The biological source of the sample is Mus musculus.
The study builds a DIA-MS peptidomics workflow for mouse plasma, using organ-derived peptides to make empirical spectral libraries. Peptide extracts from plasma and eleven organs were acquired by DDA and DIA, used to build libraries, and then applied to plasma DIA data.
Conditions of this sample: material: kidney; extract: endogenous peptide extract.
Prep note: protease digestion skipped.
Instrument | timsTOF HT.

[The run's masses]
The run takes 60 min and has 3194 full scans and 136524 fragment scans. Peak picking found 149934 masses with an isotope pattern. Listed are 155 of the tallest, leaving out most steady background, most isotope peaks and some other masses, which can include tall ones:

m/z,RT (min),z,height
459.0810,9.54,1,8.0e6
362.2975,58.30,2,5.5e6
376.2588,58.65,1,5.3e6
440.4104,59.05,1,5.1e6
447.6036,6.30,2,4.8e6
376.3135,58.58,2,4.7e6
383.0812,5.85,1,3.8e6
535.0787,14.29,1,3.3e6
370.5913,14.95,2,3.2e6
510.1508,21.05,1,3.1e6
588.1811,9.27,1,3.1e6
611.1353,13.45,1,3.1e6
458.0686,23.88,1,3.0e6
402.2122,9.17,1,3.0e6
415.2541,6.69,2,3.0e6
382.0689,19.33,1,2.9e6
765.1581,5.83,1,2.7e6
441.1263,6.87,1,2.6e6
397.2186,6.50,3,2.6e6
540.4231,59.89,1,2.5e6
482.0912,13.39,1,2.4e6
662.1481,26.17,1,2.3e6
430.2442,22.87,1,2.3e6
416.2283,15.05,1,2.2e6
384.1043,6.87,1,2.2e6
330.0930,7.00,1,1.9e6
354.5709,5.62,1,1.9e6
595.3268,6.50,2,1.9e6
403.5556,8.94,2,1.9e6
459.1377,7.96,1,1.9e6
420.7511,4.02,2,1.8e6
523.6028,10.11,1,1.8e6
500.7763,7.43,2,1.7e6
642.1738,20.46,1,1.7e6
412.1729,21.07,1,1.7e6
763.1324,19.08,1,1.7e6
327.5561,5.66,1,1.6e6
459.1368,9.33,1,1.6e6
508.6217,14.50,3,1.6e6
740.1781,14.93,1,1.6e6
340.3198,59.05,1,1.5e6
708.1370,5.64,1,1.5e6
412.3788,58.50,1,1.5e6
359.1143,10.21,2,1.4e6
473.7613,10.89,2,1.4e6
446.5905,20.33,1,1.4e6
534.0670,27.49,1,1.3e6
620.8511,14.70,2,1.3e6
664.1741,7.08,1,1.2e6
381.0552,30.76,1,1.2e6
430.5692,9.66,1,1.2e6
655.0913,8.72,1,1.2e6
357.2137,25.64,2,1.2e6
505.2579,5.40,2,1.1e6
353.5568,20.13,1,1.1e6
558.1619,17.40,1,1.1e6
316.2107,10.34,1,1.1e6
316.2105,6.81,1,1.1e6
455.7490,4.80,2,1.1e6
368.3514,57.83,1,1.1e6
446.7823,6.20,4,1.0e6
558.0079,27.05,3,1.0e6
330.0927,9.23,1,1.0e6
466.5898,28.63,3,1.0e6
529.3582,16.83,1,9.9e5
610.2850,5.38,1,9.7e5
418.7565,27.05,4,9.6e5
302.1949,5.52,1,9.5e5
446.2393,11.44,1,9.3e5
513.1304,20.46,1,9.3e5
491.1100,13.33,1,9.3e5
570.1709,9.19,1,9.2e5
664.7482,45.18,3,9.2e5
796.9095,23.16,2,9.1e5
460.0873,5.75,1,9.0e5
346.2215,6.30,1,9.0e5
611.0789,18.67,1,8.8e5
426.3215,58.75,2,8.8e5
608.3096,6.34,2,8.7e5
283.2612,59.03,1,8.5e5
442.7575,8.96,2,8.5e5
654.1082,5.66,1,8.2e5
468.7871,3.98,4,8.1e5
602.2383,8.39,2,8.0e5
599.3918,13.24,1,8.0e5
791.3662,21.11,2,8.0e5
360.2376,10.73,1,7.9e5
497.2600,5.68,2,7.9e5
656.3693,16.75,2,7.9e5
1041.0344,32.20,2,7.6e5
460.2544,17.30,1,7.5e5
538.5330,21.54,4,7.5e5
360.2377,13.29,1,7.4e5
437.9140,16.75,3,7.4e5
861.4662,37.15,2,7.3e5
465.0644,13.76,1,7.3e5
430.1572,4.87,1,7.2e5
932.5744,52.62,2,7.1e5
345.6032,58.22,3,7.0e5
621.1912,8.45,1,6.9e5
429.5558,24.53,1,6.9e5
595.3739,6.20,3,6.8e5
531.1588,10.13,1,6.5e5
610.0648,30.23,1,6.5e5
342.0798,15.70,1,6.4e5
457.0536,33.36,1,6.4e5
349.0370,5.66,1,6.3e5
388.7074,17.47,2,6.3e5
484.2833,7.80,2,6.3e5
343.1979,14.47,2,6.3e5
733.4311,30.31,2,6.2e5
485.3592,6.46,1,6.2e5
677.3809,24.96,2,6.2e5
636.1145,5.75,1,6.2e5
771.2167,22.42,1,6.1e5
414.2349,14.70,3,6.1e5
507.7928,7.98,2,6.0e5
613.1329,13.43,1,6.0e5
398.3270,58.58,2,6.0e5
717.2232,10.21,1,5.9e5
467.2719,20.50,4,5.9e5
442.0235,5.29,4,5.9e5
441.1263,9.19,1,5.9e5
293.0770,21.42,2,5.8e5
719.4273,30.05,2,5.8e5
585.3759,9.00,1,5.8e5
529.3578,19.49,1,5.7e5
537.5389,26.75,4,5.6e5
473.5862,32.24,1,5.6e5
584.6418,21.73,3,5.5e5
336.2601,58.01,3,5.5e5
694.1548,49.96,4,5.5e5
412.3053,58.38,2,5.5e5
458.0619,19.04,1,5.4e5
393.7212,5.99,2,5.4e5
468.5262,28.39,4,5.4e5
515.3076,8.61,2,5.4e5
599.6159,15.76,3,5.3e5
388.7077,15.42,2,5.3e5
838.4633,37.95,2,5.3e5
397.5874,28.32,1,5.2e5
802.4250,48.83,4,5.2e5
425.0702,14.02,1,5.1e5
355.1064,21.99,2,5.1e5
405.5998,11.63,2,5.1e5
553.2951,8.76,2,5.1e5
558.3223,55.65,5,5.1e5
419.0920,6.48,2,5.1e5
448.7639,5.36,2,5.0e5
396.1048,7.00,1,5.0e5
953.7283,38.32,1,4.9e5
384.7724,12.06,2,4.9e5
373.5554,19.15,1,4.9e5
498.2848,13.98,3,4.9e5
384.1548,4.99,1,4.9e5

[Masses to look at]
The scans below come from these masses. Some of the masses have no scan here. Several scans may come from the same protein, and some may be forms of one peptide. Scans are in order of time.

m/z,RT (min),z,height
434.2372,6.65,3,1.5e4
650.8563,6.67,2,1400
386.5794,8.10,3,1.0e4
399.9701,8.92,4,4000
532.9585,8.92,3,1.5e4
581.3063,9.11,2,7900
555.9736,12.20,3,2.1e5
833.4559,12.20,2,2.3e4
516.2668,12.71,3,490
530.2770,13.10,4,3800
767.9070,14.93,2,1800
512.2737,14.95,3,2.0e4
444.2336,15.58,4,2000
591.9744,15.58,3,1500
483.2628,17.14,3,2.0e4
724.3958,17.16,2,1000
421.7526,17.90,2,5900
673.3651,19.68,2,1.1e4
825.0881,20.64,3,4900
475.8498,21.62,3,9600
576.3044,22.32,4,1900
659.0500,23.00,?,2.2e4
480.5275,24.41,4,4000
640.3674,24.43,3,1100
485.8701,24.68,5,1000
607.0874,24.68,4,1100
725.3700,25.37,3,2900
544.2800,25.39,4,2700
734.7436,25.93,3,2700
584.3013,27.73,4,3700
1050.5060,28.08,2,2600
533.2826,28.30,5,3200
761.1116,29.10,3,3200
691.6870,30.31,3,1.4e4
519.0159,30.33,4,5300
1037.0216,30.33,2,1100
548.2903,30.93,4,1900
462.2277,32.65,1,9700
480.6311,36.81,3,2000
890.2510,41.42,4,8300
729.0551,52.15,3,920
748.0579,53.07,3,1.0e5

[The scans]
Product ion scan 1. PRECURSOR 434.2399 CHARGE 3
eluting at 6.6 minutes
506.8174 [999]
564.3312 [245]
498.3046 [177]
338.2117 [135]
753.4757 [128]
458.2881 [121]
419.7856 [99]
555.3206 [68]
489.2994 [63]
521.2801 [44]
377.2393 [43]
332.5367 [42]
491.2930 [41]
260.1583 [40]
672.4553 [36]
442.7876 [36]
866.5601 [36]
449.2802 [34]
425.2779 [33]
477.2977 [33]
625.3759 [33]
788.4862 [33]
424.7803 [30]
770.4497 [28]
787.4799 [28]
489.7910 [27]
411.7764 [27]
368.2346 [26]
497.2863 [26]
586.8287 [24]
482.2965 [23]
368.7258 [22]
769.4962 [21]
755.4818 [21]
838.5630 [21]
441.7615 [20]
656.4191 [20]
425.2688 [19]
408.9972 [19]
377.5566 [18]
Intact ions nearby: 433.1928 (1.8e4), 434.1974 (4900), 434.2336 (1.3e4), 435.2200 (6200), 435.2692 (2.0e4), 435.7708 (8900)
Proposed sequence: [+42.0106]-MDPKDRKKIQ
Posterior probability: 0.99
Competing matches: -
Source protein: Protein phosphatase 1 regulatory subunit 1B (Ppp1r1b, Q60829)
Annotated peaks: 260.1583 = y(2) | 338.2117 = y(8)^3 | 458.2881 = y(7)^2 | 497.2863 = int. PKDR | 498.3046 = y(8)-NH3^2 | 506.8174 = y(8)^2 | 521.2801 = b(8)^2 | 555.3206 = y(9)-H2O^2 | 564.3312 = y(9)^2 | 625.3759 = int. PKDRK | 672.4553 = y(5) | 753.4757 = int. PKDRKK | 770.4497 = y(6)-NH3 | 787.4799 = y(6)

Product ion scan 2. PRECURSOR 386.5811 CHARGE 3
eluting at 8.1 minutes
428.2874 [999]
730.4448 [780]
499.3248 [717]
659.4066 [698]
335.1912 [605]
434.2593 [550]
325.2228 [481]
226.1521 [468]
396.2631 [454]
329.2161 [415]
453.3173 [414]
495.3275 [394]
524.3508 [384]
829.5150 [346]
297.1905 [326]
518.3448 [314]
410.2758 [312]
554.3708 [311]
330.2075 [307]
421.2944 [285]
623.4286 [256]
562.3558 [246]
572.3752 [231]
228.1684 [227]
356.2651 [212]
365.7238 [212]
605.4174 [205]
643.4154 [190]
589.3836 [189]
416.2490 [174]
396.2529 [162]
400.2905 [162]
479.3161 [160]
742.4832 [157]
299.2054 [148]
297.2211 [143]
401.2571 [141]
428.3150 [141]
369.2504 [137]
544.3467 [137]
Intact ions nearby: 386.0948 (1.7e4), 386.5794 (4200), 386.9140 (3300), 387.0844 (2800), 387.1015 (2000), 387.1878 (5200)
Proposed sequence: SLKVAPKVKTS
Posterior probability: 0.99
Competing matches: -
Source protein: Cytochrome b-c1 complex subunit 2, mitochondrial (Uqcrc2, Q9DB77)
Annotated peaks: 228.1684 = int. KV | 297.1905 = int. APK | 299.2054 = int. KVA | 325.2228 = int. PKV | 329.2161 = b(3) | 330.2075 = y(6)^2 | 335.1912 = y(3) | 356.2651 = int. KVK | 365.7238 = y(7)^2 | 396.2631 = int. KVAP | 400.2905 = a(4) | 410.2758 = b(4)-H2O | 416.2490 = y(4)-H2O | 428.2874 = b(4) | 434.2593 = y(4) | 453.3173 = int. PKVK | 479.3161 = y(9)^2 | 499.3248 = b(5) | 544.3467 = y(5)-H2O | 562.3558 = y(5) | 659.4066 = y(6) | 730.4448 = y(7) | 829.5150 = y(8)

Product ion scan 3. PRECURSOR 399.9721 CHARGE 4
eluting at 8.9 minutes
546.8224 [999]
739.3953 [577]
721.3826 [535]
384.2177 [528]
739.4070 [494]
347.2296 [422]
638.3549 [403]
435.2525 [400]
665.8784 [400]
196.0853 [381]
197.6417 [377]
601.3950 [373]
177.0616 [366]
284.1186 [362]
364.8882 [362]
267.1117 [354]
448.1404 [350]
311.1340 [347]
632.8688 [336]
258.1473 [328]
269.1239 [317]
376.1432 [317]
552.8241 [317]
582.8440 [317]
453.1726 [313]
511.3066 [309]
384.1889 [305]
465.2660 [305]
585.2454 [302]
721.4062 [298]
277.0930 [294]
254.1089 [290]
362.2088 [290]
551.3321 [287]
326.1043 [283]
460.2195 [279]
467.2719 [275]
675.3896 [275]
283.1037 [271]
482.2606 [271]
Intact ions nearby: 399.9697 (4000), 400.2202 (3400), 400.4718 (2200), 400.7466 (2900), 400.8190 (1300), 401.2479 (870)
Proposed sequence: SSGTTAPKKTSFGSLK
Posterior probability: 0.90
Competing matches: -
Source protein: NADH dehydrogenase [ubiquinone] flavoprotein 1, mitochondrial (Ndufv1, Q91YT0)
Annotated peaks: 258.1473 = int. GSL | 347.2296 = y(3) | 364.8882 = y(10)^3 | 546.8224 = y(10)^2 | 632.8688 = y(12)^2 | 638.3549 = y(6) | 721.3826 = y(7)-H2O | 739.3953 = y(7)

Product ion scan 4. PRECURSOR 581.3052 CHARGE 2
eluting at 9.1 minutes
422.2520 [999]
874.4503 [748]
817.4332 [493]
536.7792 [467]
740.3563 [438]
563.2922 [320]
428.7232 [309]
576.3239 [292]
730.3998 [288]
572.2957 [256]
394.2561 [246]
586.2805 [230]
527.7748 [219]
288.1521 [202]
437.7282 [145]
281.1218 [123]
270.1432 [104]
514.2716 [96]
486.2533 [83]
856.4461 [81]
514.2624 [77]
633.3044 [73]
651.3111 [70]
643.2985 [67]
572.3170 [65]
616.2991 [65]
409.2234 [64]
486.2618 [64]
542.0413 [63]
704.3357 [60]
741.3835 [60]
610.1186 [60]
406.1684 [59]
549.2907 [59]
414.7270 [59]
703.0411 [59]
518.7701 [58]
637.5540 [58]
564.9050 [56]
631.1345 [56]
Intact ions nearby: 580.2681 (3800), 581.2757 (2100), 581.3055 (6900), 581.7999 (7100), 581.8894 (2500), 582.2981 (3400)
Proposed sequence: RPPAPGPGSGPTA
Posterior probability: 0.99
Competing matches: -
Source protein: Putative adenosylhomocysteinase 3 (Ahcyl2, Q68FL4)
Annotated peaks: 270.1432 = y(3)-H2O | 288.1521 = y(3) | 394.2561 = a(4) | 409.2234 = b(9)^2 | 422.2520 = b(4) | 428.7232 = b(10)-H2O^2 | 437.7282 = b(10)^2 | 486.2533 = b(11)^2 | 527.7748 = b(12)-H2O^2 | 536.7792 = b(12)^2 | 572.2957 = precursor-H2O^2 | 576.3239 = b(6) | 586.2805 = y(7) | 643.2985 = y(8) | 730.3998 = b(8) | 740.3563 = y(9) | 817.4332 = b(9) | 856.4461 = b(10)-H2O | 874.4503 = b(10)

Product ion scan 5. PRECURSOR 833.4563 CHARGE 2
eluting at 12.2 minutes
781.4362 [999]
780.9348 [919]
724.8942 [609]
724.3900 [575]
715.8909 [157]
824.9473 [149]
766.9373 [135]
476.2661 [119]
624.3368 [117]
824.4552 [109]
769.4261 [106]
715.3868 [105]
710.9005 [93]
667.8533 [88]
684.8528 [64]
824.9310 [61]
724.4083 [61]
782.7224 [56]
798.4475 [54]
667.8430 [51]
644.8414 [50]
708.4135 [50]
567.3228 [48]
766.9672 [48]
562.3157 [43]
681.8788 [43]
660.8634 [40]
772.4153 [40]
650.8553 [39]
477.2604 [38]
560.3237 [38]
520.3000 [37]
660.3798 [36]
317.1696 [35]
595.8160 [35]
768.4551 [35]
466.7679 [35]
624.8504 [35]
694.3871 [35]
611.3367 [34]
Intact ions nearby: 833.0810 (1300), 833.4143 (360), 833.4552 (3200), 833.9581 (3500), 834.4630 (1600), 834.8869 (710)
Proposed sequence: AGPHIKRGNNTTSLLS
Posterior probability: 0.90
Competing matches: -
Source protein: Cytochrome b-c1 complex subunit 2, mitochondrial (Uqcrc2, Q9DB77)
Annotated peaks: 476.2661 = b(5) | 520.3000 = y(5) | 624.3368 = b(12)^2 | 667.8533 = b(13)^2 | 715.3868 = b(14)-H2O^2 | 715.8909 = b(14)-NH3^2 | 724.3900 = b(14)^2 | 724.8942 = b(14)^2 isotope | 769.4261 = y(14)^2 | 772.4153 = b(15)-NH3^2 | 780.9348 = b(15)^2 | 781.4362 = b(15)^2 isotope | 824.4552 = precursor-H2O^2 | 824.9473 = precursor-NH3^2

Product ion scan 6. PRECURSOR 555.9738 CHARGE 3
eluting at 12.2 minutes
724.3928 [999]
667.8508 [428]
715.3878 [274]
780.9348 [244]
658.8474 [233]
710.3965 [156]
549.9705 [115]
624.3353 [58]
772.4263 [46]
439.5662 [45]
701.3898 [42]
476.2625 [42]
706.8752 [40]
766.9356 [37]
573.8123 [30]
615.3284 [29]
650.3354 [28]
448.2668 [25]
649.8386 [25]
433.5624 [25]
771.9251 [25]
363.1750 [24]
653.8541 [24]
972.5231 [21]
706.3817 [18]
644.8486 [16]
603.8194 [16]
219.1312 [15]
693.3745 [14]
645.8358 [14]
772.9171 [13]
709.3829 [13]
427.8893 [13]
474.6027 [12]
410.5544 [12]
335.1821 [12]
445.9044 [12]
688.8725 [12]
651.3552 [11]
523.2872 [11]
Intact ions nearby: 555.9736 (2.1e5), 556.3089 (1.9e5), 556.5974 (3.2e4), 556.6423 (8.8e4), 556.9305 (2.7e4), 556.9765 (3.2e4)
Same neutral mass as scan 5, in a different charge state and at about the same time. Recurring here: scan 5's b(5), b(12)^2, b(13)^2, b(14)^2 and b(15)^2.
Proposed sequence: AGPHIKRGNNTTSLLS
Posterior probability: 0.99
Competing matches: -
Source protein: Cytochrome b-c1 complex subunit 2, mitochondrial (Uqcrc2, Q9DB77)
Annotated peaks: 219.1312 = y(2) | 335.1821 = a(4) | 363.1750 = b(4) | 448.2668 = a(5) | 476.2625 = b(5) | 523.2872 = b(10)^2 | 549.9705 = precursor-H2O^3 | 573.8123 = b(11)^2 | 615.3284 = b(12)-H2O^2 | 624.3353 = b(12)^2 | 658.8474 = b(13)-H2O^2 | 667.8508 = b(13)^2 | 715.3878 = b(14)-H2O^2 | 724.3928 = b(14)^2 | 771.9251 = b(15)-H2O^2 | 772.4263 = b(15)-NH3^2 | 780.9348 = b(15)^2

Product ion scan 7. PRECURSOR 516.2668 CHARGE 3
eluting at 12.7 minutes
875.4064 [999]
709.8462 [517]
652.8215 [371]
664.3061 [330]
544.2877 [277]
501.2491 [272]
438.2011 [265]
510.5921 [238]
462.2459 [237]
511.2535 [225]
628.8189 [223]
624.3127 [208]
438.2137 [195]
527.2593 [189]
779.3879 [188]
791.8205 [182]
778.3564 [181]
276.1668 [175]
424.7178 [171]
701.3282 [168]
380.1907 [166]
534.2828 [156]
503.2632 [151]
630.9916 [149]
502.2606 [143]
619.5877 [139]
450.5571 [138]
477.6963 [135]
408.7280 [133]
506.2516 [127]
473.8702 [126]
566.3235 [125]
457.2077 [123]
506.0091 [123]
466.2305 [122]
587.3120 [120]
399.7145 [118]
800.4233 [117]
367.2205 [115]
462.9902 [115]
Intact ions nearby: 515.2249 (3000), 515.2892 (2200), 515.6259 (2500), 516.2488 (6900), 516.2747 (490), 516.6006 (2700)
Proposed sequence: KNGPFKPNYYRY
Posterior probability: 0.99
Competing matches: -
Source protein: Putative adenosylhomocysteinase 3 (Ahcyl2, Q68FL4) (or a close relative)
Annotated peaks: 380.1907 = b(4)-NH3 | 438.2011 = y(6)^2 | 501.2491 = y(3) | 502.2606 = y(7)^2 | 503.2632 = int. KPNY | 510.5921 = precursor-NH3^3 | 527.2593 = b(5)-NH3 | 544.2877 = b(5) | 624.3127 = y(9)^2 | 652.8215 = y(10)^2 | 664.3061 = y(4) | 701.3282 = y(11)-NH3^2 | 709.8462 = y(11)^2 | 778.3564 = y(5) | 875.4064 = y(6)

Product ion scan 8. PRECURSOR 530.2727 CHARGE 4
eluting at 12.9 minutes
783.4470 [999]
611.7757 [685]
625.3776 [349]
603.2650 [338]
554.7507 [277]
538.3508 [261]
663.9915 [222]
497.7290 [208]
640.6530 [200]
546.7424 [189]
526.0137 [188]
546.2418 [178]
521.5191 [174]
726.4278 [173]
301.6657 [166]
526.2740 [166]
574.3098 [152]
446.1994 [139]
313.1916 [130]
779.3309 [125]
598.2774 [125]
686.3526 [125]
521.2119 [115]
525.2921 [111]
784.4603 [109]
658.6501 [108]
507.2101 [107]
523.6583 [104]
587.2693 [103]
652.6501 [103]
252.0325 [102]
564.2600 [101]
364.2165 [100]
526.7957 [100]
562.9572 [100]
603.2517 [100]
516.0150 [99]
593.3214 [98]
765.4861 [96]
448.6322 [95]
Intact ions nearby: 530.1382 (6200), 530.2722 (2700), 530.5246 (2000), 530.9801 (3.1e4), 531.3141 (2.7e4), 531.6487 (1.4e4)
Proposed sequence: KAGSRYEDSNNLGTSHLLR
Posterior probability: 0.90
Competing matches: -
Source protein: Cytochrome b-c1 complex subunit 2, mitochondrial (Uqcrc2, Q9DB77)
Annotated peaks: 313.1916 = y(5)^2 | 497.7290 = b(9)^2 | 526.0137 = precursor-NH3^4 | 538.3508 = y(4) | 546.2418 = b(10)-NH3^2 | 546.7424 = b(10)-NH3^2 isotope | 554.7507 = b(10)^2 | 603.2650 = b(11)-NH3^2 | 611.7757 = b(11)^2 | 625.3776 = y(5) | 663.9915 = y(18)^3 | 726.4278 = y(6) | 783.4470 = y(7)

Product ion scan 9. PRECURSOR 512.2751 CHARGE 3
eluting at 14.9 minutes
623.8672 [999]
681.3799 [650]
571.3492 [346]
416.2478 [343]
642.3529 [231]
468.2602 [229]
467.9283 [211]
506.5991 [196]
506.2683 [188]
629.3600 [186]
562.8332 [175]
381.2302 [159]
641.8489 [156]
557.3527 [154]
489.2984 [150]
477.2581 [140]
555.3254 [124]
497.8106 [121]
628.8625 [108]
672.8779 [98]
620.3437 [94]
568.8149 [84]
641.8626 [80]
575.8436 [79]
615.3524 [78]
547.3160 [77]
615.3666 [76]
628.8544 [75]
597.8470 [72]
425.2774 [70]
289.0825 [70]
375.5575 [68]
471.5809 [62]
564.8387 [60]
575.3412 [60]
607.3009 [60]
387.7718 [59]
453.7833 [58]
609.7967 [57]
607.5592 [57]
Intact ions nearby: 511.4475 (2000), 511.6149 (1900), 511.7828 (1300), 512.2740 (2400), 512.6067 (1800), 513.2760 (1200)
Against scan 1, this peptide measures about 234.11 Da heavier. Shifted by that mass, divided by the ion's charge: that scan's y(7)^2 to 575.3412 (y(9)^2 here), y(8)^2 to 623.8672 (y(10)^2 here), y(8)^3 to 416.2478 (y(10)^3 here), y(9)^2 to 681.3799 (y(11)^2 here).
Proposed sequence: [+42.0106]-MDPKDRKKIQFS
Posterior probability: 0.90
Competing matches: -
Source protein: Protein phosphatase 1 regulatory subunit 1B (Ppp1r1b, Q60829)
Annotated peaks: 289.0825 = b(2) | 416.2478 = y(10)^3 | 453.7833 = y(7)^2 | 506.2683 = precursor-H2O^3 | 506.5991 = precursor-NH3^3 | 568.8149 = b(9)-H2O^2 | 575.3412 = y(9)^2 | 575.8436 = y(9)^2 isotope | 615.3524 = y(10)-NH3^2 | 623.8672 = y(10)^2 | 641.8489 = b(10)^2 | 642.3529 = b(10)^2 isotope | 681.3799 = y(11)^2

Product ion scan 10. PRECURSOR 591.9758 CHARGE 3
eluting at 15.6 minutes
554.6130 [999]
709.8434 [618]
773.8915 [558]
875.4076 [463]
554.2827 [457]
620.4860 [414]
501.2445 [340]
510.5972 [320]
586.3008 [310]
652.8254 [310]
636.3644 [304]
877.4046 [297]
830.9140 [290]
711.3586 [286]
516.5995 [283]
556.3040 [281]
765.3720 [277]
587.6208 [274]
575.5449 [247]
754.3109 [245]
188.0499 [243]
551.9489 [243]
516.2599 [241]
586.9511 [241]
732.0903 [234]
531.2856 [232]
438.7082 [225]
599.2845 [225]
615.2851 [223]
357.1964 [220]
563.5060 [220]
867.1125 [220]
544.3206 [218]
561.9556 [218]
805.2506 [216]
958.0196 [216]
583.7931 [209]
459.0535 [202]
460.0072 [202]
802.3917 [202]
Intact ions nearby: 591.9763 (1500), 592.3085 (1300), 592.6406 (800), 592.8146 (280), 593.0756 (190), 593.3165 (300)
Against scan 7, the neutral mass is about 227.13 Da heavier. Shared peaks include scan 7's y(3), y(6), y(10)^2 and y(11)^2.
Proposed sequence: LNKNGPFKPNYYRY
Posterior probability: 0.90
Competing matches: -
Source protein: Putative adenosylhomocysteinase 3 (Ahcyl2, Q68FL4) (or a close relative)
Annotated peaks: 501.2445 = y(3) | 516.2599 = y(12)^3 | 586.3008 = precursor-NH3^3 | 652.8254 = y(10)^2 | 709.8434 = y(11)^2 | 765.3720 = y(12)-NH3^2 | 773.8915 = y(12)^2 | 830.9140 = y(13)^2 | 875.4076 = y(6)

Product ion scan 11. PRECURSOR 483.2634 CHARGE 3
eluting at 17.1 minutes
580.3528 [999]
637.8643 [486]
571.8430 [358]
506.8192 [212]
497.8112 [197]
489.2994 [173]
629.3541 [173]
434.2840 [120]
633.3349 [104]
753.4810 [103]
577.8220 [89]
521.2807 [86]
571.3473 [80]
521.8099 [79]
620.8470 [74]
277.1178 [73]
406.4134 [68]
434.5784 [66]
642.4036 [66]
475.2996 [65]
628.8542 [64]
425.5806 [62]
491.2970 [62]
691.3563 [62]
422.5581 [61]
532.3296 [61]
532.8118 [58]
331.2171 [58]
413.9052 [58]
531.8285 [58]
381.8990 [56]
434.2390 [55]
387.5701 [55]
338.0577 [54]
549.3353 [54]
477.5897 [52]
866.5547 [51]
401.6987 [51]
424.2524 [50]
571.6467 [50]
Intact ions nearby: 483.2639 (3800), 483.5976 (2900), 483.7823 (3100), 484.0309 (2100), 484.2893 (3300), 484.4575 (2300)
Compared with scan 9, this peptide measures about 87.04 Da lighter. Shifted by that mass, divided by the ion's charge: scan 9's y(9)^2 to 531.8285 (y(8)^2 here), y(10)^2 to 580.3528 (y(9)^2 here), y(11)^2 to 637.8643 (y(10)^2 here).
Proposed sequence: [+42.0106]-MDPKDRKKIQF
Posterior probability: 0.99
Competing matches: -
Source protein: Protein phosphatase 1 regulatory subunit 1B (Ppp1r1b, Q60829)
Annotated peaks: 277.1178 = y(2)-NH3 | 425.5806 = y(10)^3 | 477.5897 = precursor-NH3^3 | 521.2807 = b(8)^2 | 531.8285 = y(8)^2 | 532.3296 = y(8)^2 isotope | 571.3473 = y(9)-H2O^2 | 571.8430 = y(9)-NH3^2 | 577.8220 = b(9)^2 | 580.3528 = y(9)^2 | 628.8542 = y(10)-H2O^2 | 629.3541 = y(10)-NH3^2 | 633.3349 = b(10)-NH3^2 | 637.8643 = y(10)^2

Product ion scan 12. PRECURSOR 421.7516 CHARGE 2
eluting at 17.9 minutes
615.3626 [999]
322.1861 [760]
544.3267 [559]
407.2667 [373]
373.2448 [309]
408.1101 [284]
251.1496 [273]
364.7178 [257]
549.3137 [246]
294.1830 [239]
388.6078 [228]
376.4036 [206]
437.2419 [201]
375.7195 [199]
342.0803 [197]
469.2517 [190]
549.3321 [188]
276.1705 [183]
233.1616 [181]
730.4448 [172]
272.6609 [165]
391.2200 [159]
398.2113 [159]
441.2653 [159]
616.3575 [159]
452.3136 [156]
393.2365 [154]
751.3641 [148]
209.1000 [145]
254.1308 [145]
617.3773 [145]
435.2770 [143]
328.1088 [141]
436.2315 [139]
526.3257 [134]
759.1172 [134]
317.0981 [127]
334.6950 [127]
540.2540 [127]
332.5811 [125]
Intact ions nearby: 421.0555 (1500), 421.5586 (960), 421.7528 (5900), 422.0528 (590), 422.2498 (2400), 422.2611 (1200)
Proposed sequence: GGIAHLFK
Posterior probability: 0.90
Competing matches: -
Source protein: Dihydrolipoyl dehydrogenase, mitochondrial (Dld, O08749)
Annotated peaks: 272.6609 = y(4)^2 | 276.1705 = y(2)-H2O | 294.1830 = y(2) | 322.1861 = int. IAH | 393.2365 = y(7)^2 | 407.2667 = y(3) | 436.2315 = b(5) | 544.3267 = y(4) | 549.3137 = b(6) | 615.3626 = y(5)

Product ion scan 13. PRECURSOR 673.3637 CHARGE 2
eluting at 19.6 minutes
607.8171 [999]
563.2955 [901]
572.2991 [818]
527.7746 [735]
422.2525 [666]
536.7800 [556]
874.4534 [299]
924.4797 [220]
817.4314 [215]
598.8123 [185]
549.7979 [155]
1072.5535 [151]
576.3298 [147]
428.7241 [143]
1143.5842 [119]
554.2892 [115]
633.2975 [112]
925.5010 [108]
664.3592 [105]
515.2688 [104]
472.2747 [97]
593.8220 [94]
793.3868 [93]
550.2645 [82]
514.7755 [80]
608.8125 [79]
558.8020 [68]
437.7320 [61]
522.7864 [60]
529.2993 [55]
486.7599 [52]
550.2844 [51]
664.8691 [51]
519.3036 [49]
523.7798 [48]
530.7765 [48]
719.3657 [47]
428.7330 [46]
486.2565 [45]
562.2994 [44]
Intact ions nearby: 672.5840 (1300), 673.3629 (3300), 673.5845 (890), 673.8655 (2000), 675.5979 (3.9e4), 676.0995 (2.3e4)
Compared with scan 4, this peptide measures about 184.12 Da heavier. Shared peaks include scan 4's b(4), b(6), b(9), b(10), b(10)^2, b(11)^2 and b(12)^2. Moved by the same mass: scan 4's y(3) to 472.2747 (y(5) here), y(9) to 924.4797 (y(11) here).
Proposed sequence: RPPAPGPGSGPTAAL
Posterior probability: 0.99
Competing matches: -
Source protein: Putative adenosylhomocysteinase 3 (Ahcyl2, Q68FL4)
Annotated peaks: 422.2525 = b(4) | 428.7241 = b(10)-H2O^2 | 437.7320 = b(10)^2 | 472.2747 = y(5) | 486.2565 = b(11)^2 | 486.7599 = b(11)^2 isotope | 519.3036 = b(5) | 527.7746 = b(12)-H2O^2 | 529.2993 = y(6) | 536.7800 = b(12)^2 | 563.2955 = b(13)-H2O^2 | 572.2991 = b(13)^2 | 576.3298 = b(6) | 598.8123 = b(14)-H2O^2 | 607.8171 = b(14)^2 | 664.3592 = precursor-H2O^2 | 817.4314 = b(9) | 874.4534 = b(10) | 924.4797 = y(11) | 1072.5535 = b(12) | 1143.5842 = b(13)

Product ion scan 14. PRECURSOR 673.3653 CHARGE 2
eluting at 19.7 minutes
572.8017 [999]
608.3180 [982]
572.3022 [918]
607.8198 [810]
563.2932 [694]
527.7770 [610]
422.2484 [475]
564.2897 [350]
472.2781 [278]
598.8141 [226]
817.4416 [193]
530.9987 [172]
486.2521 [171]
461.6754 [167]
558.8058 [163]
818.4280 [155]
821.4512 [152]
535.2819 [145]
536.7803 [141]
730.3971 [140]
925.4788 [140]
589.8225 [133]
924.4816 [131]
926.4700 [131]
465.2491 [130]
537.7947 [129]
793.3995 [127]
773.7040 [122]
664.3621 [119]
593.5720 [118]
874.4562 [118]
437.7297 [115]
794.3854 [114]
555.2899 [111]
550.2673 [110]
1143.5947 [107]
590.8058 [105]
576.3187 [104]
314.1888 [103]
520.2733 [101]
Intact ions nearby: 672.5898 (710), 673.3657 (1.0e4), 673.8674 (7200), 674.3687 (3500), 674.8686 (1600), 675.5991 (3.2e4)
The same precursor as scan 13 and at about the same time. Shared peaks include that scan's b(10)^2, b(11)^2, b(12)^2, b(13), b(13)^2, b(14)^2, y(5) and y(11).
Proposed sequence: RPPAPGPGSGPTAAL
Posterior probability: 0.99
Competing matches: -
Source protein: Putative adenosylhomocysteinase 3 (Ahcyl2, Q68FL4)
Annotated peaks: 422.2484 = b(4) | 437.7297 = b(10)^2 | 472.2781 = y(5) | 486.2521 = b(11)^2 | 527.7770 = b(12)-H2O^2 | 536.7803 = b(12)^2 | 563.2932 = b(13)-H2O^2 | 572.3022 = b(13)^2 | 572.8017 = b(13)^2 isotope | 576.3187 = b(6) | 598.8141 = b(14)-H2O^2 | 607.8198 = b(14)^2 | 608.3180 = b(14)^2 isotope | 664.3621 = precursor-H2O^2 | 730.3971 = b(8) | 817.4416 = b(9) | 874.4562 = b(10) | 924.4816 = y(11) | 925.4788 = y(11) isotope | 1143.5947 = b(13)

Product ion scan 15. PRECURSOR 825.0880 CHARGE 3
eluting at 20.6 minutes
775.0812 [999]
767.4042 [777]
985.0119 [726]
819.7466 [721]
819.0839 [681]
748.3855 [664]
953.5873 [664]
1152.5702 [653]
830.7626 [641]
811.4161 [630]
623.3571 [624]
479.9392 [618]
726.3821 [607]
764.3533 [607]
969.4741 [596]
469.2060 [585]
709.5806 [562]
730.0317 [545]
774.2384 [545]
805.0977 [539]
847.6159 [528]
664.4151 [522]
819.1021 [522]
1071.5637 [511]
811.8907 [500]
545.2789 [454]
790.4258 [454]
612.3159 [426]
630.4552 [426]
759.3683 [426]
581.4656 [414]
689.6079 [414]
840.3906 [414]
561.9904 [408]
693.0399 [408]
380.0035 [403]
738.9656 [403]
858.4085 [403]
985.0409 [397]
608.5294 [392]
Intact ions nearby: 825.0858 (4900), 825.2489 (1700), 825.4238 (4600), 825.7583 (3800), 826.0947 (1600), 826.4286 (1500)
Proposed sequence: SSGTTAPKKTSFGSLKDEDRIFT
Posterior probability: 0.60
Competing matches: other 0.40
Source protein: NADH dehydrogenase [ubiquinone] flavoprotein 1, mitochondrial (Ndufv1, Q91YT0), if the peptide is right
Annotated peaks: 612.3159 = y(10)^2 | 819.0839 = precursor-H2O^3 | 969.4741 = b(19)^2 | 985.0119 = y(17)^2

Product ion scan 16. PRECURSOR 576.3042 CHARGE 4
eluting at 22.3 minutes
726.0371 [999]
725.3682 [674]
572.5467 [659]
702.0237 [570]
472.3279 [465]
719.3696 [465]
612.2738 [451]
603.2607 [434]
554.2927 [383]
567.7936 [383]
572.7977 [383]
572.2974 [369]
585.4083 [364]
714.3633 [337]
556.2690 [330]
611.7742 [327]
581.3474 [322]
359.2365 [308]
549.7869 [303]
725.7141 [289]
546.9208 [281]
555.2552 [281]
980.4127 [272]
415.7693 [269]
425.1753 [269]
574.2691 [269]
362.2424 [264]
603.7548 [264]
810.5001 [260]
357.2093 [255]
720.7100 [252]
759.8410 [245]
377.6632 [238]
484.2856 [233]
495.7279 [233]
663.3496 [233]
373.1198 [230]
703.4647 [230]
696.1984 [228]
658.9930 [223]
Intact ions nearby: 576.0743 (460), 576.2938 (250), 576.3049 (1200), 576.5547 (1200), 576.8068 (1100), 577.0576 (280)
Proposed sequence: KAGSRYEDSNNLGTSHLLRLA
Posterior probability: 0.90
Competing matches: -
Source protein: Cytochrome b-c1 complex subunit 2, mitochondrial (Uqcrc2, Q9DB77)
Annotated peaks: 359.2365 = y(3) | 472.3279 = y(4) | 484.2856 = y(9)^2 | 585.4083 = y(5) | 603.2607 = b(11)-NH3^2 | 611.7742 = b(11)^2 | 612.2738 = b(11)^2 isotope | 663.3496 = b(6) | 725.3682 = y(20)^3

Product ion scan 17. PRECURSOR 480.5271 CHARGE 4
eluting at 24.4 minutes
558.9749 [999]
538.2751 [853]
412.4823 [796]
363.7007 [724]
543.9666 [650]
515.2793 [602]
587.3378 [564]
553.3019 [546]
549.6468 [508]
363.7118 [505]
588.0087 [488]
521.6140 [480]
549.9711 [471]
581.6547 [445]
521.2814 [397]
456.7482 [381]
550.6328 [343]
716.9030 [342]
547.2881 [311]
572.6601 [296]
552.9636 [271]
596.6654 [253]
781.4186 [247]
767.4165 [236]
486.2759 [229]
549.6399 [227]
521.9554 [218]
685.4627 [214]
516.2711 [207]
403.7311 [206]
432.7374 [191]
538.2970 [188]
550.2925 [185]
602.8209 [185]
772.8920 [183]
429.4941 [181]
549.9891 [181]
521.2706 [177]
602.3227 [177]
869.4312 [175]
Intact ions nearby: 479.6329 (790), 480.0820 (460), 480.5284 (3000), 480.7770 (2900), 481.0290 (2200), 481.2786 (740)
Proposed sequence: GALRRGDWYKTKEILL
Posterior probability: 0.99
Competing matches: -
Source protein: NADH dehydrogenase [ubiquinone] flavoprotein 1, mitochondrial (Ndufv1, Q91YT0)
Annotated peaks: 363.7007 = b(7)^2 | 456.7482 = b(8)^2 | 521.2814 = b(13)^3 | 521.6140 = b(13)^3 isotope | 538.2751 = b(9)^2 | 558.9749 = b(14)^3 | 596.6654 = b(15)^3 | 602.3227 = b(10)^2 | 602.8209 = b(10)^2 isotope | 716.9030 = b(12)^2 | 772.8920 = b(13)-NH3^2 | 781.4186 = b(13)^2

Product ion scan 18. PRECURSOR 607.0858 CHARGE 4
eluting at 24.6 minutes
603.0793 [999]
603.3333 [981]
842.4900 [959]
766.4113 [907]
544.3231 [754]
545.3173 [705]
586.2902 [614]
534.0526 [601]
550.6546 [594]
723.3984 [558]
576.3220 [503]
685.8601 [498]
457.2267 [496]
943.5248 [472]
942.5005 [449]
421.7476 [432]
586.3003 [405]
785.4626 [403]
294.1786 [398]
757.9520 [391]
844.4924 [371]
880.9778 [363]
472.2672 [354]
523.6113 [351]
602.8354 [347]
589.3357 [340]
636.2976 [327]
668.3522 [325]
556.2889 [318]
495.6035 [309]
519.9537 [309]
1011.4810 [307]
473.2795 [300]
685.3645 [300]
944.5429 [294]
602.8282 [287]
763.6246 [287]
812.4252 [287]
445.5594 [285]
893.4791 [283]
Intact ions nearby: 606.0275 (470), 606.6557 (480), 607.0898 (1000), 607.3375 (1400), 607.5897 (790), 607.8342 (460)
Proposed sequence: KMMEQKHSAVKALTGGIAHLFK
Posterior probability: 0.90
Competing matches: -
Source protein: Dihydrolipoyl dehydrogenase, mitochondrial (Dld, O08749)
Annotated peaks: 294.1786 = y(2) | 421.7476 = y(8)^2 | 457.2267 = b(7)^2 | 472.2672 = y(9)^2 | 544.3231 = y(4) | 550.6546 = y(16)^3 | 602.8282 = precursor-NH3^4 | 685.3645 = b(12)^2 | 685.8601 = b(12)^2 isotope | 766.4113 = y(21)^3 | 785.4626 = y(7) | 812.4252 = b(15)-NH3^2 | 842.4900 = y(8) | 943.5248 = y(9) | 944.5429 = y(18)-H2O^2

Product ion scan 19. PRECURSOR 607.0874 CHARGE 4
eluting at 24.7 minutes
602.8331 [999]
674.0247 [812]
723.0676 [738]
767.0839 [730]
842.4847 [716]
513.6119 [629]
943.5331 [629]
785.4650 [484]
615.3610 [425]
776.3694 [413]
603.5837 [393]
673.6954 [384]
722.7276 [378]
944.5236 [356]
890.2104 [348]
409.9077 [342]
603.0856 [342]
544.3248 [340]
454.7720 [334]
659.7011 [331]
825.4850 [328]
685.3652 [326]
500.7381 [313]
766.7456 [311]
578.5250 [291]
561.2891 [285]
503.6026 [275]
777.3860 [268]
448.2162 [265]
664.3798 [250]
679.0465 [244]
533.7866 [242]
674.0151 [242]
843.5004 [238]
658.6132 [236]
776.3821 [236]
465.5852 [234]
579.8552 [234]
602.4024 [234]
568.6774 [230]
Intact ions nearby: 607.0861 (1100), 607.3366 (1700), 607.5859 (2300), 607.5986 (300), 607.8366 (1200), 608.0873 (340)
The same precursor as scan 18 and at about the same time. Recurring here: that scan's b(12)^2, y(4), y(7), y(8) and y(9).
Proposed sequence: KMMEQKHSAVKALTGGIAHLFK
Posterior probability: 0.99
Competing matches: -
Source protein: Dihydrolipoyl dehydrogenase, mitochondrial (Dld, O08749)
Annotated peaks: 448.2162 = b(7)-H2O^2 | 500.7381 = b(8)^2 | 544.3248 = y(4) | 602.8331 = precursor-NH3^4 | 603.0856 = precursor-NH3^4 isotope | 615.3610 = y(5) | 673.6954 = b(19)^3 | 674.0247 = b(19)^3 isotope | 679.0465 = y(19)^3 | 685.3652 = b(12)^2 | 722.7276 = y(20)^3 | 723.0676 = y(20)^3 isotope | 776.3821 = b(6) | 785.4650 = y(7) | 825.4850 = y(16)^2 | 842.4847 = y(8) | 943.5331 = y(9)

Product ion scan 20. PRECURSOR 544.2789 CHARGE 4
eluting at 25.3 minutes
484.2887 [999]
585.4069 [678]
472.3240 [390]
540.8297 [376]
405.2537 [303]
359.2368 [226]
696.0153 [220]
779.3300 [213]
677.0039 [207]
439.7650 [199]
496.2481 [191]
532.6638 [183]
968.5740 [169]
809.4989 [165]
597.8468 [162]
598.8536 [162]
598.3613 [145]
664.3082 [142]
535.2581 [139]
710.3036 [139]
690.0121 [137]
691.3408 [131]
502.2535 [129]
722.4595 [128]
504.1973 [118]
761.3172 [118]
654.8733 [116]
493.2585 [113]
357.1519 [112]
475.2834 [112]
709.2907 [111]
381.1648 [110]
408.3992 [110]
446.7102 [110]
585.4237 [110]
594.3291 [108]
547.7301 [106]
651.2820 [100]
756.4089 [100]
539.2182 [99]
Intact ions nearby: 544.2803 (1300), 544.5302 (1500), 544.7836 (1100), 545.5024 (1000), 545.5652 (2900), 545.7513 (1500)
Against scan 16, this peptide measures about 128.10 Da lighter. Shared peaks include scan 16's y(3), y(4), y(5) and y(9)^2. Shifted by that mass, divided by the ion's charge: that scan's b(6) to 535.2581 (b(5) here), b(11)^2 to 547.7301 (b(10)^2 here).
Proposed sequence: AGSRYEDSNNLGTSHLLRLA
Posterior probability: 0.99
Competing matches: -
Source protein: Cytochrome b-c1 complex subunit 2, mitochondrial (Uqcrc2, Q9DB77)
Annotated peaks: 359.2368 = y(3) | 381.1648 = b(7)-H2O^2 | 405.2537 = y(7)^2 | 472.3240 = y(4) | 475.2834 = y(9)-H2O^2 | 484.2887 = y(9)^2 | 535.2581 = b(5) | 539.2182 = b(10)-NH3^2 | 540.8297 = y(10)^2 | 547.7301 = b(10)^2 | 585.4069 = y(5) | 597.8468 = y(11)^2 | 654.8733 = y(12)^2 | 664.3082 = b(6) | 722.4595 = y(6) | 761.3172 = b(7)-H2O | 779.3300 = b(7) | 809.4989 = y(7)

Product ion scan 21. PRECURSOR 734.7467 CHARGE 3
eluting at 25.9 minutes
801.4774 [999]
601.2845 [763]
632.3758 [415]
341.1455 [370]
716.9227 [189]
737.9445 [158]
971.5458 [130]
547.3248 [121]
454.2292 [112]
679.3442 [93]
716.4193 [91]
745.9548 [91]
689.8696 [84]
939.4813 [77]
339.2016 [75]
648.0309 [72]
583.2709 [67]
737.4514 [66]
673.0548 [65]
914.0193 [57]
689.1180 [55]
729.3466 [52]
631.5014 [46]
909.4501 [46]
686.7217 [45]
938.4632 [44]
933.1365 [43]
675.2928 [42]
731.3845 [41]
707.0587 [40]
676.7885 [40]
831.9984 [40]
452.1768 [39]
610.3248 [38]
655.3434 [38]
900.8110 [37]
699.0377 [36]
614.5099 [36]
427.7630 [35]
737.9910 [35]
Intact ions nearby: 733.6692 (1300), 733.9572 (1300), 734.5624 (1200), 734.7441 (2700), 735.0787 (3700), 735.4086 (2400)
Proposed sequence: VAPKVKTSAAPGGVPLQPQDLE
Posterior probability: 0.60
Competing matches: other 0.40
Source protein: Cytochrome b-c1 complex subunit 2, mitochondrial (Uqcrc2, Q9DB77), if the peptide is right
Annotated peaks: 339.2016 = int. PLQ | 341.1455 = int. PQD | 454.2292 = int. PQDL | 583.2709 = y(5)-H2O | 601.2845 = y(5) | 632.3758 = b(14)^2 | 679.3442 = int. PLQPQD | 729.3466 = y(6) | 737.4514 = b(16)^2 | 801.4774 = b(17)^2 | 914.0193 = b(19)^2 | 939.4813 = y(8) | 971.5458 = b(20)^2

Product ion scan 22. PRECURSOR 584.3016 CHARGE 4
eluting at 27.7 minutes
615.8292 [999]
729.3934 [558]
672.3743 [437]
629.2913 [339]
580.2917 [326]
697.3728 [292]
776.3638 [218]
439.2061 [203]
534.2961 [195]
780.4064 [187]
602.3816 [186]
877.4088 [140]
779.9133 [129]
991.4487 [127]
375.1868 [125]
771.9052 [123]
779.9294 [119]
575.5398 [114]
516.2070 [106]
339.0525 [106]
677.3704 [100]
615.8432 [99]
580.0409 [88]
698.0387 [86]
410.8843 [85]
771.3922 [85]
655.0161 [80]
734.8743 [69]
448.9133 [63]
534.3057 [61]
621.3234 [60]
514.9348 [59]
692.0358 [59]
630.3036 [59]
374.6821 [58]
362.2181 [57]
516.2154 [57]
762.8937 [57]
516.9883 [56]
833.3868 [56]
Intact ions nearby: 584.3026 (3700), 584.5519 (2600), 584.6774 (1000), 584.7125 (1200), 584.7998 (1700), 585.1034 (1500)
Proposed sequence: DEDRIFTNLYGRHDWRLK
Posterior probability: 0.99
Competing matches: -
Source protein: NADH dehydrogenase [ubiquinone] flavoprotein 1, mitochondrial (Ndufv1, Q91YT0)
Annotated peaks: 410.8843 = y(9)^3 | 439.2061 = b(7)^2 | 516.2070 = b(4) | 534.2961 = y(8)^2 | 580.0409 = precursor-NH3^4 | 602.3816 = y(4) | 615.8292 = y(9)^2 | 629.2913 = b(5) | 672.3743 = y(10)^2 | 697.3728 = y(16)^3 | 729.3934 = y(11)^2 | 771.3922 = y(12)-NH3^2 | 776.3638 = b(6) | 779.9133 = y(12)^2 | 877.4088 = b(7) | 991.4487 = b(8)

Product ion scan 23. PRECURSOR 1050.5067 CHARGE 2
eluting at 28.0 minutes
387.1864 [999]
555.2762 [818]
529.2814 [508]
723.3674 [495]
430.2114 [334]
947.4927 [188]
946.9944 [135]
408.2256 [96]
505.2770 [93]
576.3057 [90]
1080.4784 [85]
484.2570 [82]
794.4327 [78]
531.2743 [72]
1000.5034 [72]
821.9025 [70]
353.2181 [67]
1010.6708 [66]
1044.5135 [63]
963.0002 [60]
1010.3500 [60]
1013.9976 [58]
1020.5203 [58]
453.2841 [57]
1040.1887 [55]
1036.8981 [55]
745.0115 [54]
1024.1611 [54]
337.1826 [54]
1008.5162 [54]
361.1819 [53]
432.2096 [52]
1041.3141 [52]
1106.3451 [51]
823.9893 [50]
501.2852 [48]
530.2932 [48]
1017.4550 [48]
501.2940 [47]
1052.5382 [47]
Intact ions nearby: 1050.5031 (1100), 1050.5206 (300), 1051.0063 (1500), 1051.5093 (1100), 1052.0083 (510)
Proposed sequence: AVGAMVPPAGGGDPEAPAPAPAAE
Posterior probability: 0.90
Competing matches: -
Source protein: Putative adenosylhomocysteinase 3 (Ahcyl2, Q68FL4)
Annotated peaks: 387.1864 = y(4) | 408.2256 = int. PAPAA | 430.2114 = b(5) | 501.2852 = a(6) | 505.2770 = int. PAPAPA | 529.2814 = b(6) | 555.2762 = y(6) | 723.3674 = y(8) | 794.4327 = b(9)

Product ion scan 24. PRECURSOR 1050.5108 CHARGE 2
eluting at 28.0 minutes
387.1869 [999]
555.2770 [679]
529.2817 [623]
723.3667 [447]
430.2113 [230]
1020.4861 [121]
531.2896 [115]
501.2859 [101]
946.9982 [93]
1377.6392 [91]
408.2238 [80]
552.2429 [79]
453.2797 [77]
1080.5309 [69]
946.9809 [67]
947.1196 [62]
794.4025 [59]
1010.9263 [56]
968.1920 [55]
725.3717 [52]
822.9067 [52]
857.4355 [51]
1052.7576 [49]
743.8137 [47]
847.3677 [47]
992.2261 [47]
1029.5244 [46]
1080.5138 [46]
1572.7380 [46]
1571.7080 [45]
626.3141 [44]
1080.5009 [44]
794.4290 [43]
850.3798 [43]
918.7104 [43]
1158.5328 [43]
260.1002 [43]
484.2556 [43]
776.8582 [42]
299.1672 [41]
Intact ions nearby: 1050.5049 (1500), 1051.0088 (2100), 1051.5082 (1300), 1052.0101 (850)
The same precursor as scan 23 and at about the same time. Recurring here: that scan's b(5), b(6), b(9), y(4), y(6) and y(8).
Proposed sequence: AVGAMVPPAGGGDPEAPAPAPAAE
Posterior probability: 0.90
Competing matches: -
Source protein: Putative adenosylhomocysteinase 3 (Ahcyl2, Q68FL4)
Annotated peaks: 299.1672 = b(4) | 387.1869 = y(4) | 408.2238 = int. PAPAA | 430.2113 = b(5) | 501.2859 = a(6) | 529.2817 = b(6) | 555.2770 = y(6) | 626.3141 = y(7) | 723.3667 = y(8) | 794.4025 = y(9) | 794.4290 = b(9) | 1080.5138 = b(13) | 1377.6392 = b(16)

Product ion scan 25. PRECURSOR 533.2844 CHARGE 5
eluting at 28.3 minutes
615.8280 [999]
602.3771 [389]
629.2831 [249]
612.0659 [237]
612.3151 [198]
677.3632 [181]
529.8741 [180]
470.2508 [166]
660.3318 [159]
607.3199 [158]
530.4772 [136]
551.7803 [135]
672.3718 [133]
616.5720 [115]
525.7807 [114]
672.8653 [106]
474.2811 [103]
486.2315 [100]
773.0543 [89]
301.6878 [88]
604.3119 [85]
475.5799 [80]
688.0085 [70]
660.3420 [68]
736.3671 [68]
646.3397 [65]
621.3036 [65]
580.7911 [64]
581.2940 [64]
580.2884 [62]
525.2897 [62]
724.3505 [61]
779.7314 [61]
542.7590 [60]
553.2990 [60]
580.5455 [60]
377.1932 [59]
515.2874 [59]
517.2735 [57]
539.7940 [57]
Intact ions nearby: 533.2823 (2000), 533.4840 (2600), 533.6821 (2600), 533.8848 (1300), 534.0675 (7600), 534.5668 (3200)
Against scan 22, the neutral mass is about 328.21 Da heavier. The peaks in common include that scan's y(4), y(9)^2 and y(10)^2.
Proposed sequence: SLKDEDRIFTNLYGRHDWRLK
Posterior probability: 0.60
Competing matches: other 0.40
Source protein: NADH dehydrogenase [ubiquinone] flavoprotein 1, mitochondrial (Ndufv1, Q91YT0), if the peptide is right
Annotated peaks: 301.6878 = y(4)^2 | 377.1932 = int. YGR | 470.2508 = b(8)-H2O^2 | 525.2897 = y(8)-H2O^2 | 525.7807 = y(8)-NH3^2 | 529.8741 = precursor-NH3^5 | 602.3771 = y(4) | 607.3199 = y(9)-NH3^2 | 615.8280 = y(9)^2 | 660.3318 = b(11)^2 | 672.3718 = y(10)^2

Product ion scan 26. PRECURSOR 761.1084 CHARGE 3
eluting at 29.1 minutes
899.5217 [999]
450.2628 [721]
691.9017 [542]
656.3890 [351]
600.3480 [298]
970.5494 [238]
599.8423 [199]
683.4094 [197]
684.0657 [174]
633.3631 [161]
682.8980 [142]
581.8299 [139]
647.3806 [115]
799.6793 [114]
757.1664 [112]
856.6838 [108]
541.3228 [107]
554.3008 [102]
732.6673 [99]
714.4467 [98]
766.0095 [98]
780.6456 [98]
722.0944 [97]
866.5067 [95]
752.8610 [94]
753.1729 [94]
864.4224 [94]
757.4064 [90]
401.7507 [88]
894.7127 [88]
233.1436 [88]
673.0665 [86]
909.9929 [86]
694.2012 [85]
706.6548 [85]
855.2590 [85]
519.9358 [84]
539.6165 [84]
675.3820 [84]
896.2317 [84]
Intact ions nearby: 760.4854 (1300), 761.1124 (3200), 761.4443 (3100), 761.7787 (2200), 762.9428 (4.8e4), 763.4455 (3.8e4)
Proposed sequence: RVKLESPTVSTLAPPSSGKLLT
Posterior probability: 0.60
Competing matches: other 0.40
Source protein: Pyrroline-5-carboxylate reductase 2 (Pycr2, Q922Q4), if the peptide is right
Annotated peaks: 450.2628 = y(9)^2 | 599.8423 = b(11)^2 | 647.3806 = b(12)-H2O^2 | 656.3890 = b(12)^2 | 682.8980 = b(13)-H2O^2 | 691.9017 = b(13)^2 | 899.5217 = y(9) | 970.5494 = y(10)

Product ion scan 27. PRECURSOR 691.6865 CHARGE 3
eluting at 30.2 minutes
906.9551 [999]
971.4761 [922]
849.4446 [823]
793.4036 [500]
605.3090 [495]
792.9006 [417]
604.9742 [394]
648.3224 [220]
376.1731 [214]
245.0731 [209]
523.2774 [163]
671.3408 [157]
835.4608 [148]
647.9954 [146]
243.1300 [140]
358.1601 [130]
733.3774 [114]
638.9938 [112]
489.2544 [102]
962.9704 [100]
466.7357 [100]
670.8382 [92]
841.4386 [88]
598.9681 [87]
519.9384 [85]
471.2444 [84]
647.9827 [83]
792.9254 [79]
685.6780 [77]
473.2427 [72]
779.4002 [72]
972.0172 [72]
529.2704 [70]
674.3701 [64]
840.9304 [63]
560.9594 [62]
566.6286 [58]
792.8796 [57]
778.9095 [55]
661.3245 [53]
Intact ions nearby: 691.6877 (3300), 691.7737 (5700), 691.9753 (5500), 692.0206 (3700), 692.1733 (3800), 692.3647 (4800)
Proposed sequence: GKKSMAASGNLGHTPFLDEL
Posterior probability: 0.90
Competing matches: -
Source protein: Cytochrome b-c1 complex subunit 2, mitochondrial (Uqcrc2, Q9DB77)
Annotated peaks: 243.1300 = y(2)-H2O | 358.1601 = y(3)-H2O | 376.1731 = y(3) | 466.7357 = b(10)^2 | 471.2444 = y(4)-H2O | 473.2427 = int. PFLD | 489.2544 = y(4) | 523.2774 = b(11)^2 | 648.3224 = y(12)-NH3^2 | 670.8382 = b(14)^2 | 674.3701 = b(7) | 685.6780 = precursor-H2O^3 | 733.3774 = y(6) | 792.9006 = b(16)^2 | 793.4036 = b(16)^2 isotope | 840.9304 = b(17)-NH3^2 | 841.4386 = b(17)-NH3^2 isotope | 849.4446 = b(17)^2 | 906.9551 = b(18)^2 | 962.9704 = b(19)-NH3^2 | 971.4761 = y(8)

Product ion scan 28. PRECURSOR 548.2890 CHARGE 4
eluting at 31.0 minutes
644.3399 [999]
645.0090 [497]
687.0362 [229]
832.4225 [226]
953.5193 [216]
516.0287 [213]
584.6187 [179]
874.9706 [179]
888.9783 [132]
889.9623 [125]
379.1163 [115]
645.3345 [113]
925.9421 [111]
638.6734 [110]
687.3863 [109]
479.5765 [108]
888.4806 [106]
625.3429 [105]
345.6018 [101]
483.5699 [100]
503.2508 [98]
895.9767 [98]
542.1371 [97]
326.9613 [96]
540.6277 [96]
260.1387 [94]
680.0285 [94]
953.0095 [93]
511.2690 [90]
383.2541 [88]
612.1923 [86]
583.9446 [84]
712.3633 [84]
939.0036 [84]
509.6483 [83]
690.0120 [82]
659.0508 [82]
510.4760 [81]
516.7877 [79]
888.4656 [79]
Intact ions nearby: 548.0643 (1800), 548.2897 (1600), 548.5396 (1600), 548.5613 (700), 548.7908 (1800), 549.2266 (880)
Proposed sequence: VGEQLIYENQLVSDIDVQK
Posterior probability: 0.55
Competing matches: QTARDRKKARM[+15.9949]SELEQQV 0.05; other 0.40
The fragments do not clearly separate these candidates.
Source protein: Zona pellucida sperm-binding protein 1 (Zp1, Q62005), if the peptide is right
Annotated peaks for the leading candidate: 832.4225 = y(14)^2 | 888.9783 = y(15)^2 | 953.0095 = y(16)^2

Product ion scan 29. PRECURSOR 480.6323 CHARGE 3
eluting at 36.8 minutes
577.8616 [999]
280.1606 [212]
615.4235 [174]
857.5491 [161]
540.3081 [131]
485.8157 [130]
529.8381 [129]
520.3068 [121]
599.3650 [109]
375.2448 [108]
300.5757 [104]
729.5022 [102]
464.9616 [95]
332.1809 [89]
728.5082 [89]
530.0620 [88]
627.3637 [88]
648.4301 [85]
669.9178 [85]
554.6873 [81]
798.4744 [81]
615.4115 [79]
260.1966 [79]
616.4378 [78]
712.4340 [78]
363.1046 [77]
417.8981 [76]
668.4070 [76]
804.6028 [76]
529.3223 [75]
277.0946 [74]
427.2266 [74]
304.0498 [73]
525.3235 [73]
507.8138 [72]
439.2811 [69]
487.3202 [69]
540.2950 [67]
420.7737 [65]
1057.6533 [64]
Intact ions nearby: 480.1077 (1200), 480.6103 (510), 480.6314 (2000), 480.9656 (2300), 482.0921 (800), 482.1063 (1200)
Proposed sequence: TALPSLELKLNLK
Posterior probability: 0.99
Competing matches: -
Source protein: ATP synthase subunit s, mitochondrial (Dmac2l, Q9CRA7)
Annotated peaks: 260.1966 = y(2) | 485.8157 = y(8)^2 | 487.3202 = y(4) | 525.3235 = b(10)-NH3^2 | 577.8616 = y(10)^2 | 615.4235 = y(5) | 669.9178 = y(12)^2 | 728.5082 = y(6) | 857.5491 = y(7) | 1057.6533 = y(9)

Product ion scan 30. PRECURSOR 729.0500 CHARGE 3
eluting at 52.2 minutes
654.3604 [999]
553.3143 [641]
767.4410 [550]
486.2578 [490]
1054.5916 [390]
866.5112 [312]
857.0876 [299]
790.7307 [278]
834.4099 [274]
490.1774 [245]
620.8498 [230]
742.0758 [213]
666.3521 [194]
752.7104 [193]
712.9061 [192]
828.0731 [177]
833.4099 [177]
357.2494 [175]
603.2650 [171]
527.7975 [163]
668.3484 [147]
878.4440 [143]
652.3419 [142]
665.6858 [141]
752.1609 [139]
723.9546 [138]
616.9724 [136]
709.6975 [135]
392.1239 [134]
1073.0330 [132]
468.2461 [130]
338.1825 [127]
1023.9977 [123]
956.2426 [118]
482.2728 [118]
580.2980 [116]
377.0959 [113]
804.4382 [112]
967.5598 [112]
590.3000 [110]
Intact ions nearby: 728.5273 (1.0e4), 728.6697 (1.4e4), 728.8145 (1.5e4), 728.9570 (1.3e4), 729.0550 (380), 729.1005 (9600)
Proposed sequence: SHLKSTHSGKIDYIAGLDSR
Posterior probability: 0.35
Competing matches: TPISEQKGGKPEPPAMPQPVP 0.10; other 0.55
The fragments do not clearly separate these candidates.
Source protein: Adenine phosphoribosyltransferase (Aprt, P08030), if the peptide is right
Annotated peaks for the leading candidate: 338.1825 = b(3) | 468.2461 = b(9)^2 | 553.3143 = b(5) | 654.3604 = b(6) | 878.4440 = b(8)

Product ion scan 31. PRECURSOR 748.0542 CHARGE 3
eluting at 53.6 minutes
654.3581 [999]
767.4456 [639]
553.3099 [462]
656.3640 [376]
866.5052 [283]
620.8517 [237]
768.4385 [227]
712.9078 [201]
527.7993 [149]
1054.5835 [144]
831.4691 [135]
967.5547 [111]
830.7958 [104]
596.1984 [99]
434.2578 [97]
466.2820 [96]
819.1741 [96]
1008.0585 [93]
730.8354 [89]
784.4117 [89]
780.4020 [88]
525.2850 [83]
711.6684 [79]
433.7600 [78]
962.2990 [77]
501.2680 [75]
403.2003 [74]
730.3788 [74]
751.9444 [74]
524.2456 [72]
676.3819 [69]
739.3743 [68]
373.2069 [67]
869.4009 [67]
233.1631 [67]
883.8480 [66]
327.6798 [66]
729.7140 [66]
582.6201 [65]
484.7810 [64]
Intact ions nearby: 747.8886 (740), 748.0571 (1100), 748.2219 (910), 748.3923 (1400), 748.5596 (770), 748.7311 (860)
Proposed sequence: SHLKSTHSGKIDYIAGLDSRG
Posterior probability: 0.35
Competing matches: other 0.65
Source protein: Adenine phosphoribosyltransferase (Aprt, P08030), if the peptide is right
Annotated peaks: 327.6798 = b(6)^2 | 466.2820 = b(4) | 553.3099 = b(5) | 654.3581 = b(6) | 784.4117 = b(14)^2

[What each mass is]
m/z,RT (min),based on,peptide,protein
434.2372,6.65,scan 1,[+42.0106]-MDPKDRKKIQ,Ppp1r1b
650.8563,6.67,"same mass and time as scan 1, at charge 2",[+42.0106]-MDPKDRKKIQ,Ppp1r1b
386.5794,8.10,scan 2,SLKVAPKVKTS,Uqcrc2
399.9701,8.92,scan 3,SSGTTAPKKTSFGSLK,Ndufv1
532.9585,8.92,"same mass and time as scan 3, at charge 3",SSGTTAPKKTSFGSLK,Ndufv1
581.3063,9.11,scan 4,RPPAPGPGSGPTA,Ahcyl2
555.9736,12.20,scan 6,AGPHIKRGNNTTSLLS,Uqcrc2
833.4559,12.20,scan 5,AGPHIKRGNNTTSLLS,Uqcrc2
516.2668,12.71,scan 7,KNGPFKPNYYRY,Ahcyl2 (or a close relative)
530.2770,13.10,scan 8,KAGSRYEDSNNLGTSHLLR,Uqcrc2
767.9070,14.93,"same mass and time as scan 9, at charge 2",[+42.0106]-MDPKDRKKIQFS,Ppp1r1b
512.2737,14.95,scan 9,[+42.0106]-MDPKDRKKIQFS,Ppp1r1b
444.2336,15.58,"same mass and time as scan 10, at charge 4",LNKNGPFKPNYYRY,Ahcyl2 (or a close relative)
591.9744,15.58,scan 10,LNKNGPFKPNYYRY,Ahcyl2 (or a close relative)
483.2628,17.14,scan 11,[+42.0106]-MDPKDRKKIQF,Ppp1r1b
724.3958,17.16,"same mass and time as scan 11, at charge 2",[+42.0106]-MDPKDRKKIQF,Ppp1r1b
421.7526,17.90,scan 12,GGIAHLFK,Dld
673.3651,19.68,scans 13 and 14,RPPAPGPGSGPTAAL,Ahcyl2
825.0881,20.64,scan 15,SSGTTAPKKTSFGSLKDEDRIFT (uncertain),"Ndufv1, if the peptide is right"
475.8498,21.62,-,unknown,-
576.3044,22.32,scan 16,KAGSRYEDSNNLGTSHLLRLA,Uqcrc2
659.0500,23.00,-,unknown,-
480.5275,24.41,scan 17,GALRRGDWYKTKEILL,Ndufv1
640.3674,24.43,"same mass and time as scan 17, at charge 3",GALRRGDWYKTKEILL,Ndufv1
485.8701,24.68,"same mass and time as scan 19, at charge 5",KMMEQKHSAVKALTGGIAHLFK,Dld
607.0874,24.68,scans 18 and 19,KMMEQKHSAVKALTGGIAHLFK,Dld
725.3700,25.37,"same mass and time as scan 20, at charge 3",AGSRYEDSNNLGTSHLLRLA,Uqcrc2
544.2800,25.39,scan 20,AGSRYEDSNNLGTSHLLRLA,Uqcrc2
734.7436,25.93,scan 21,VAPKVKTSAAPGGVPLQPQDLE (uncertain),"Uqcrc2, if the peptide is right"
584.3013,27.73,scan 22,DEDRIFTNLYGRHDWRLK,Ndufv1
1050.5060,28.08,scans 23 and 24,AVGAMVPPAGGGDPEAPAPAPAAE,Ahcyl2
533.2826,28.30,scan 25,SLKDEDRIFTNLYGRHDWRLK (uncertain),"Ndufv1, if the peptide is right"
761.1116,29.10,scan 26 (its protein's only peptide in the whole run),RVKLESPTVSTLAPPSSGKLLT (uncertain),"Pycr2, if the peptide is right (rests on one peptide)"
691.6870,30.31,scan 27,GKKSMAASGNLGHTPFLDEL,Uqcrc2
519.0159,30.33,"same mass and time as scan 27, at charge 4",GKKSMAASGNLGHTPFLDEL,Uqcrc2
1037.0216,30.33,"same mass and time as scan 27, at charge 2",GKKSMAASGNLGHTPFLDEL,Uqcrc2
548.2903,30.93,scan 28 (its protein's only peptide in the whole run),VGEQLIYENQLVSDIDVQK (uncertain),"Zp1, if the peptide is right (rests on one peptide)"
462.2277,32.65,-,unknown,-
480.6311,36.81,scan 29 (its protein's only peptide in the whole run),TALPSLELKLNLK,Dmac2l (rests on one peptide)
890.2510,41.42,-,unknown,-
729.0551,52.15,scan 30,SHLKSTHSGKIDYIAGLDSR (only a guess),"Aprt, if the peptide is right"
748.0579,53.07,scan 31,SHLKSTHSGKIDYIAGLDSRG (only a guess),"Aprt, if the peptide is right"

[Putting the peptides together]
- Scans 1, 9 and 11: 3 peptides of Protein phosphatase 1 regulatory subunit 1B (Ppp1r1b, Q60829). These scans cover residues 1-12 of its 194 residues.
- Scans 2, 5, 6, 8, 16, 20 and 27: 6 peptides of Cytochrome b-c1 complex subunit 2, mitochondrial (Uqcrc2, Q9DB77). These scans cover residues 15-25, 66-86, 295-310 and 434-453 of its 453 residues. Scan 21 may belong here too.
- Scans 3, 17 and 22: 3 peptides of NADH dehydrogenase [ubiquinone] flavoprotein 1, mitochondrial (Ndufv1, Q91YT0). These scans cover residues 21-70 of its 464 residues. Scans 15 and 25 may belong here too.
- Scans 4, 7, 10, 13, 14, 23 and 24: 5 peptides of Putative adenosylhomocysteinase 3 (Ahcyl2, Q68FL4). These scans cover residues 37-75 and 600-613 of its 613 residues. 2 of the peptides could also come from a close relative.
- Scans 12, 18 and 19: 2 peptides of Dihydrolipoyl dehydrogenase, mitochondrial (Dld, O08749). These scans cover residues 122-143 of its 509 residues.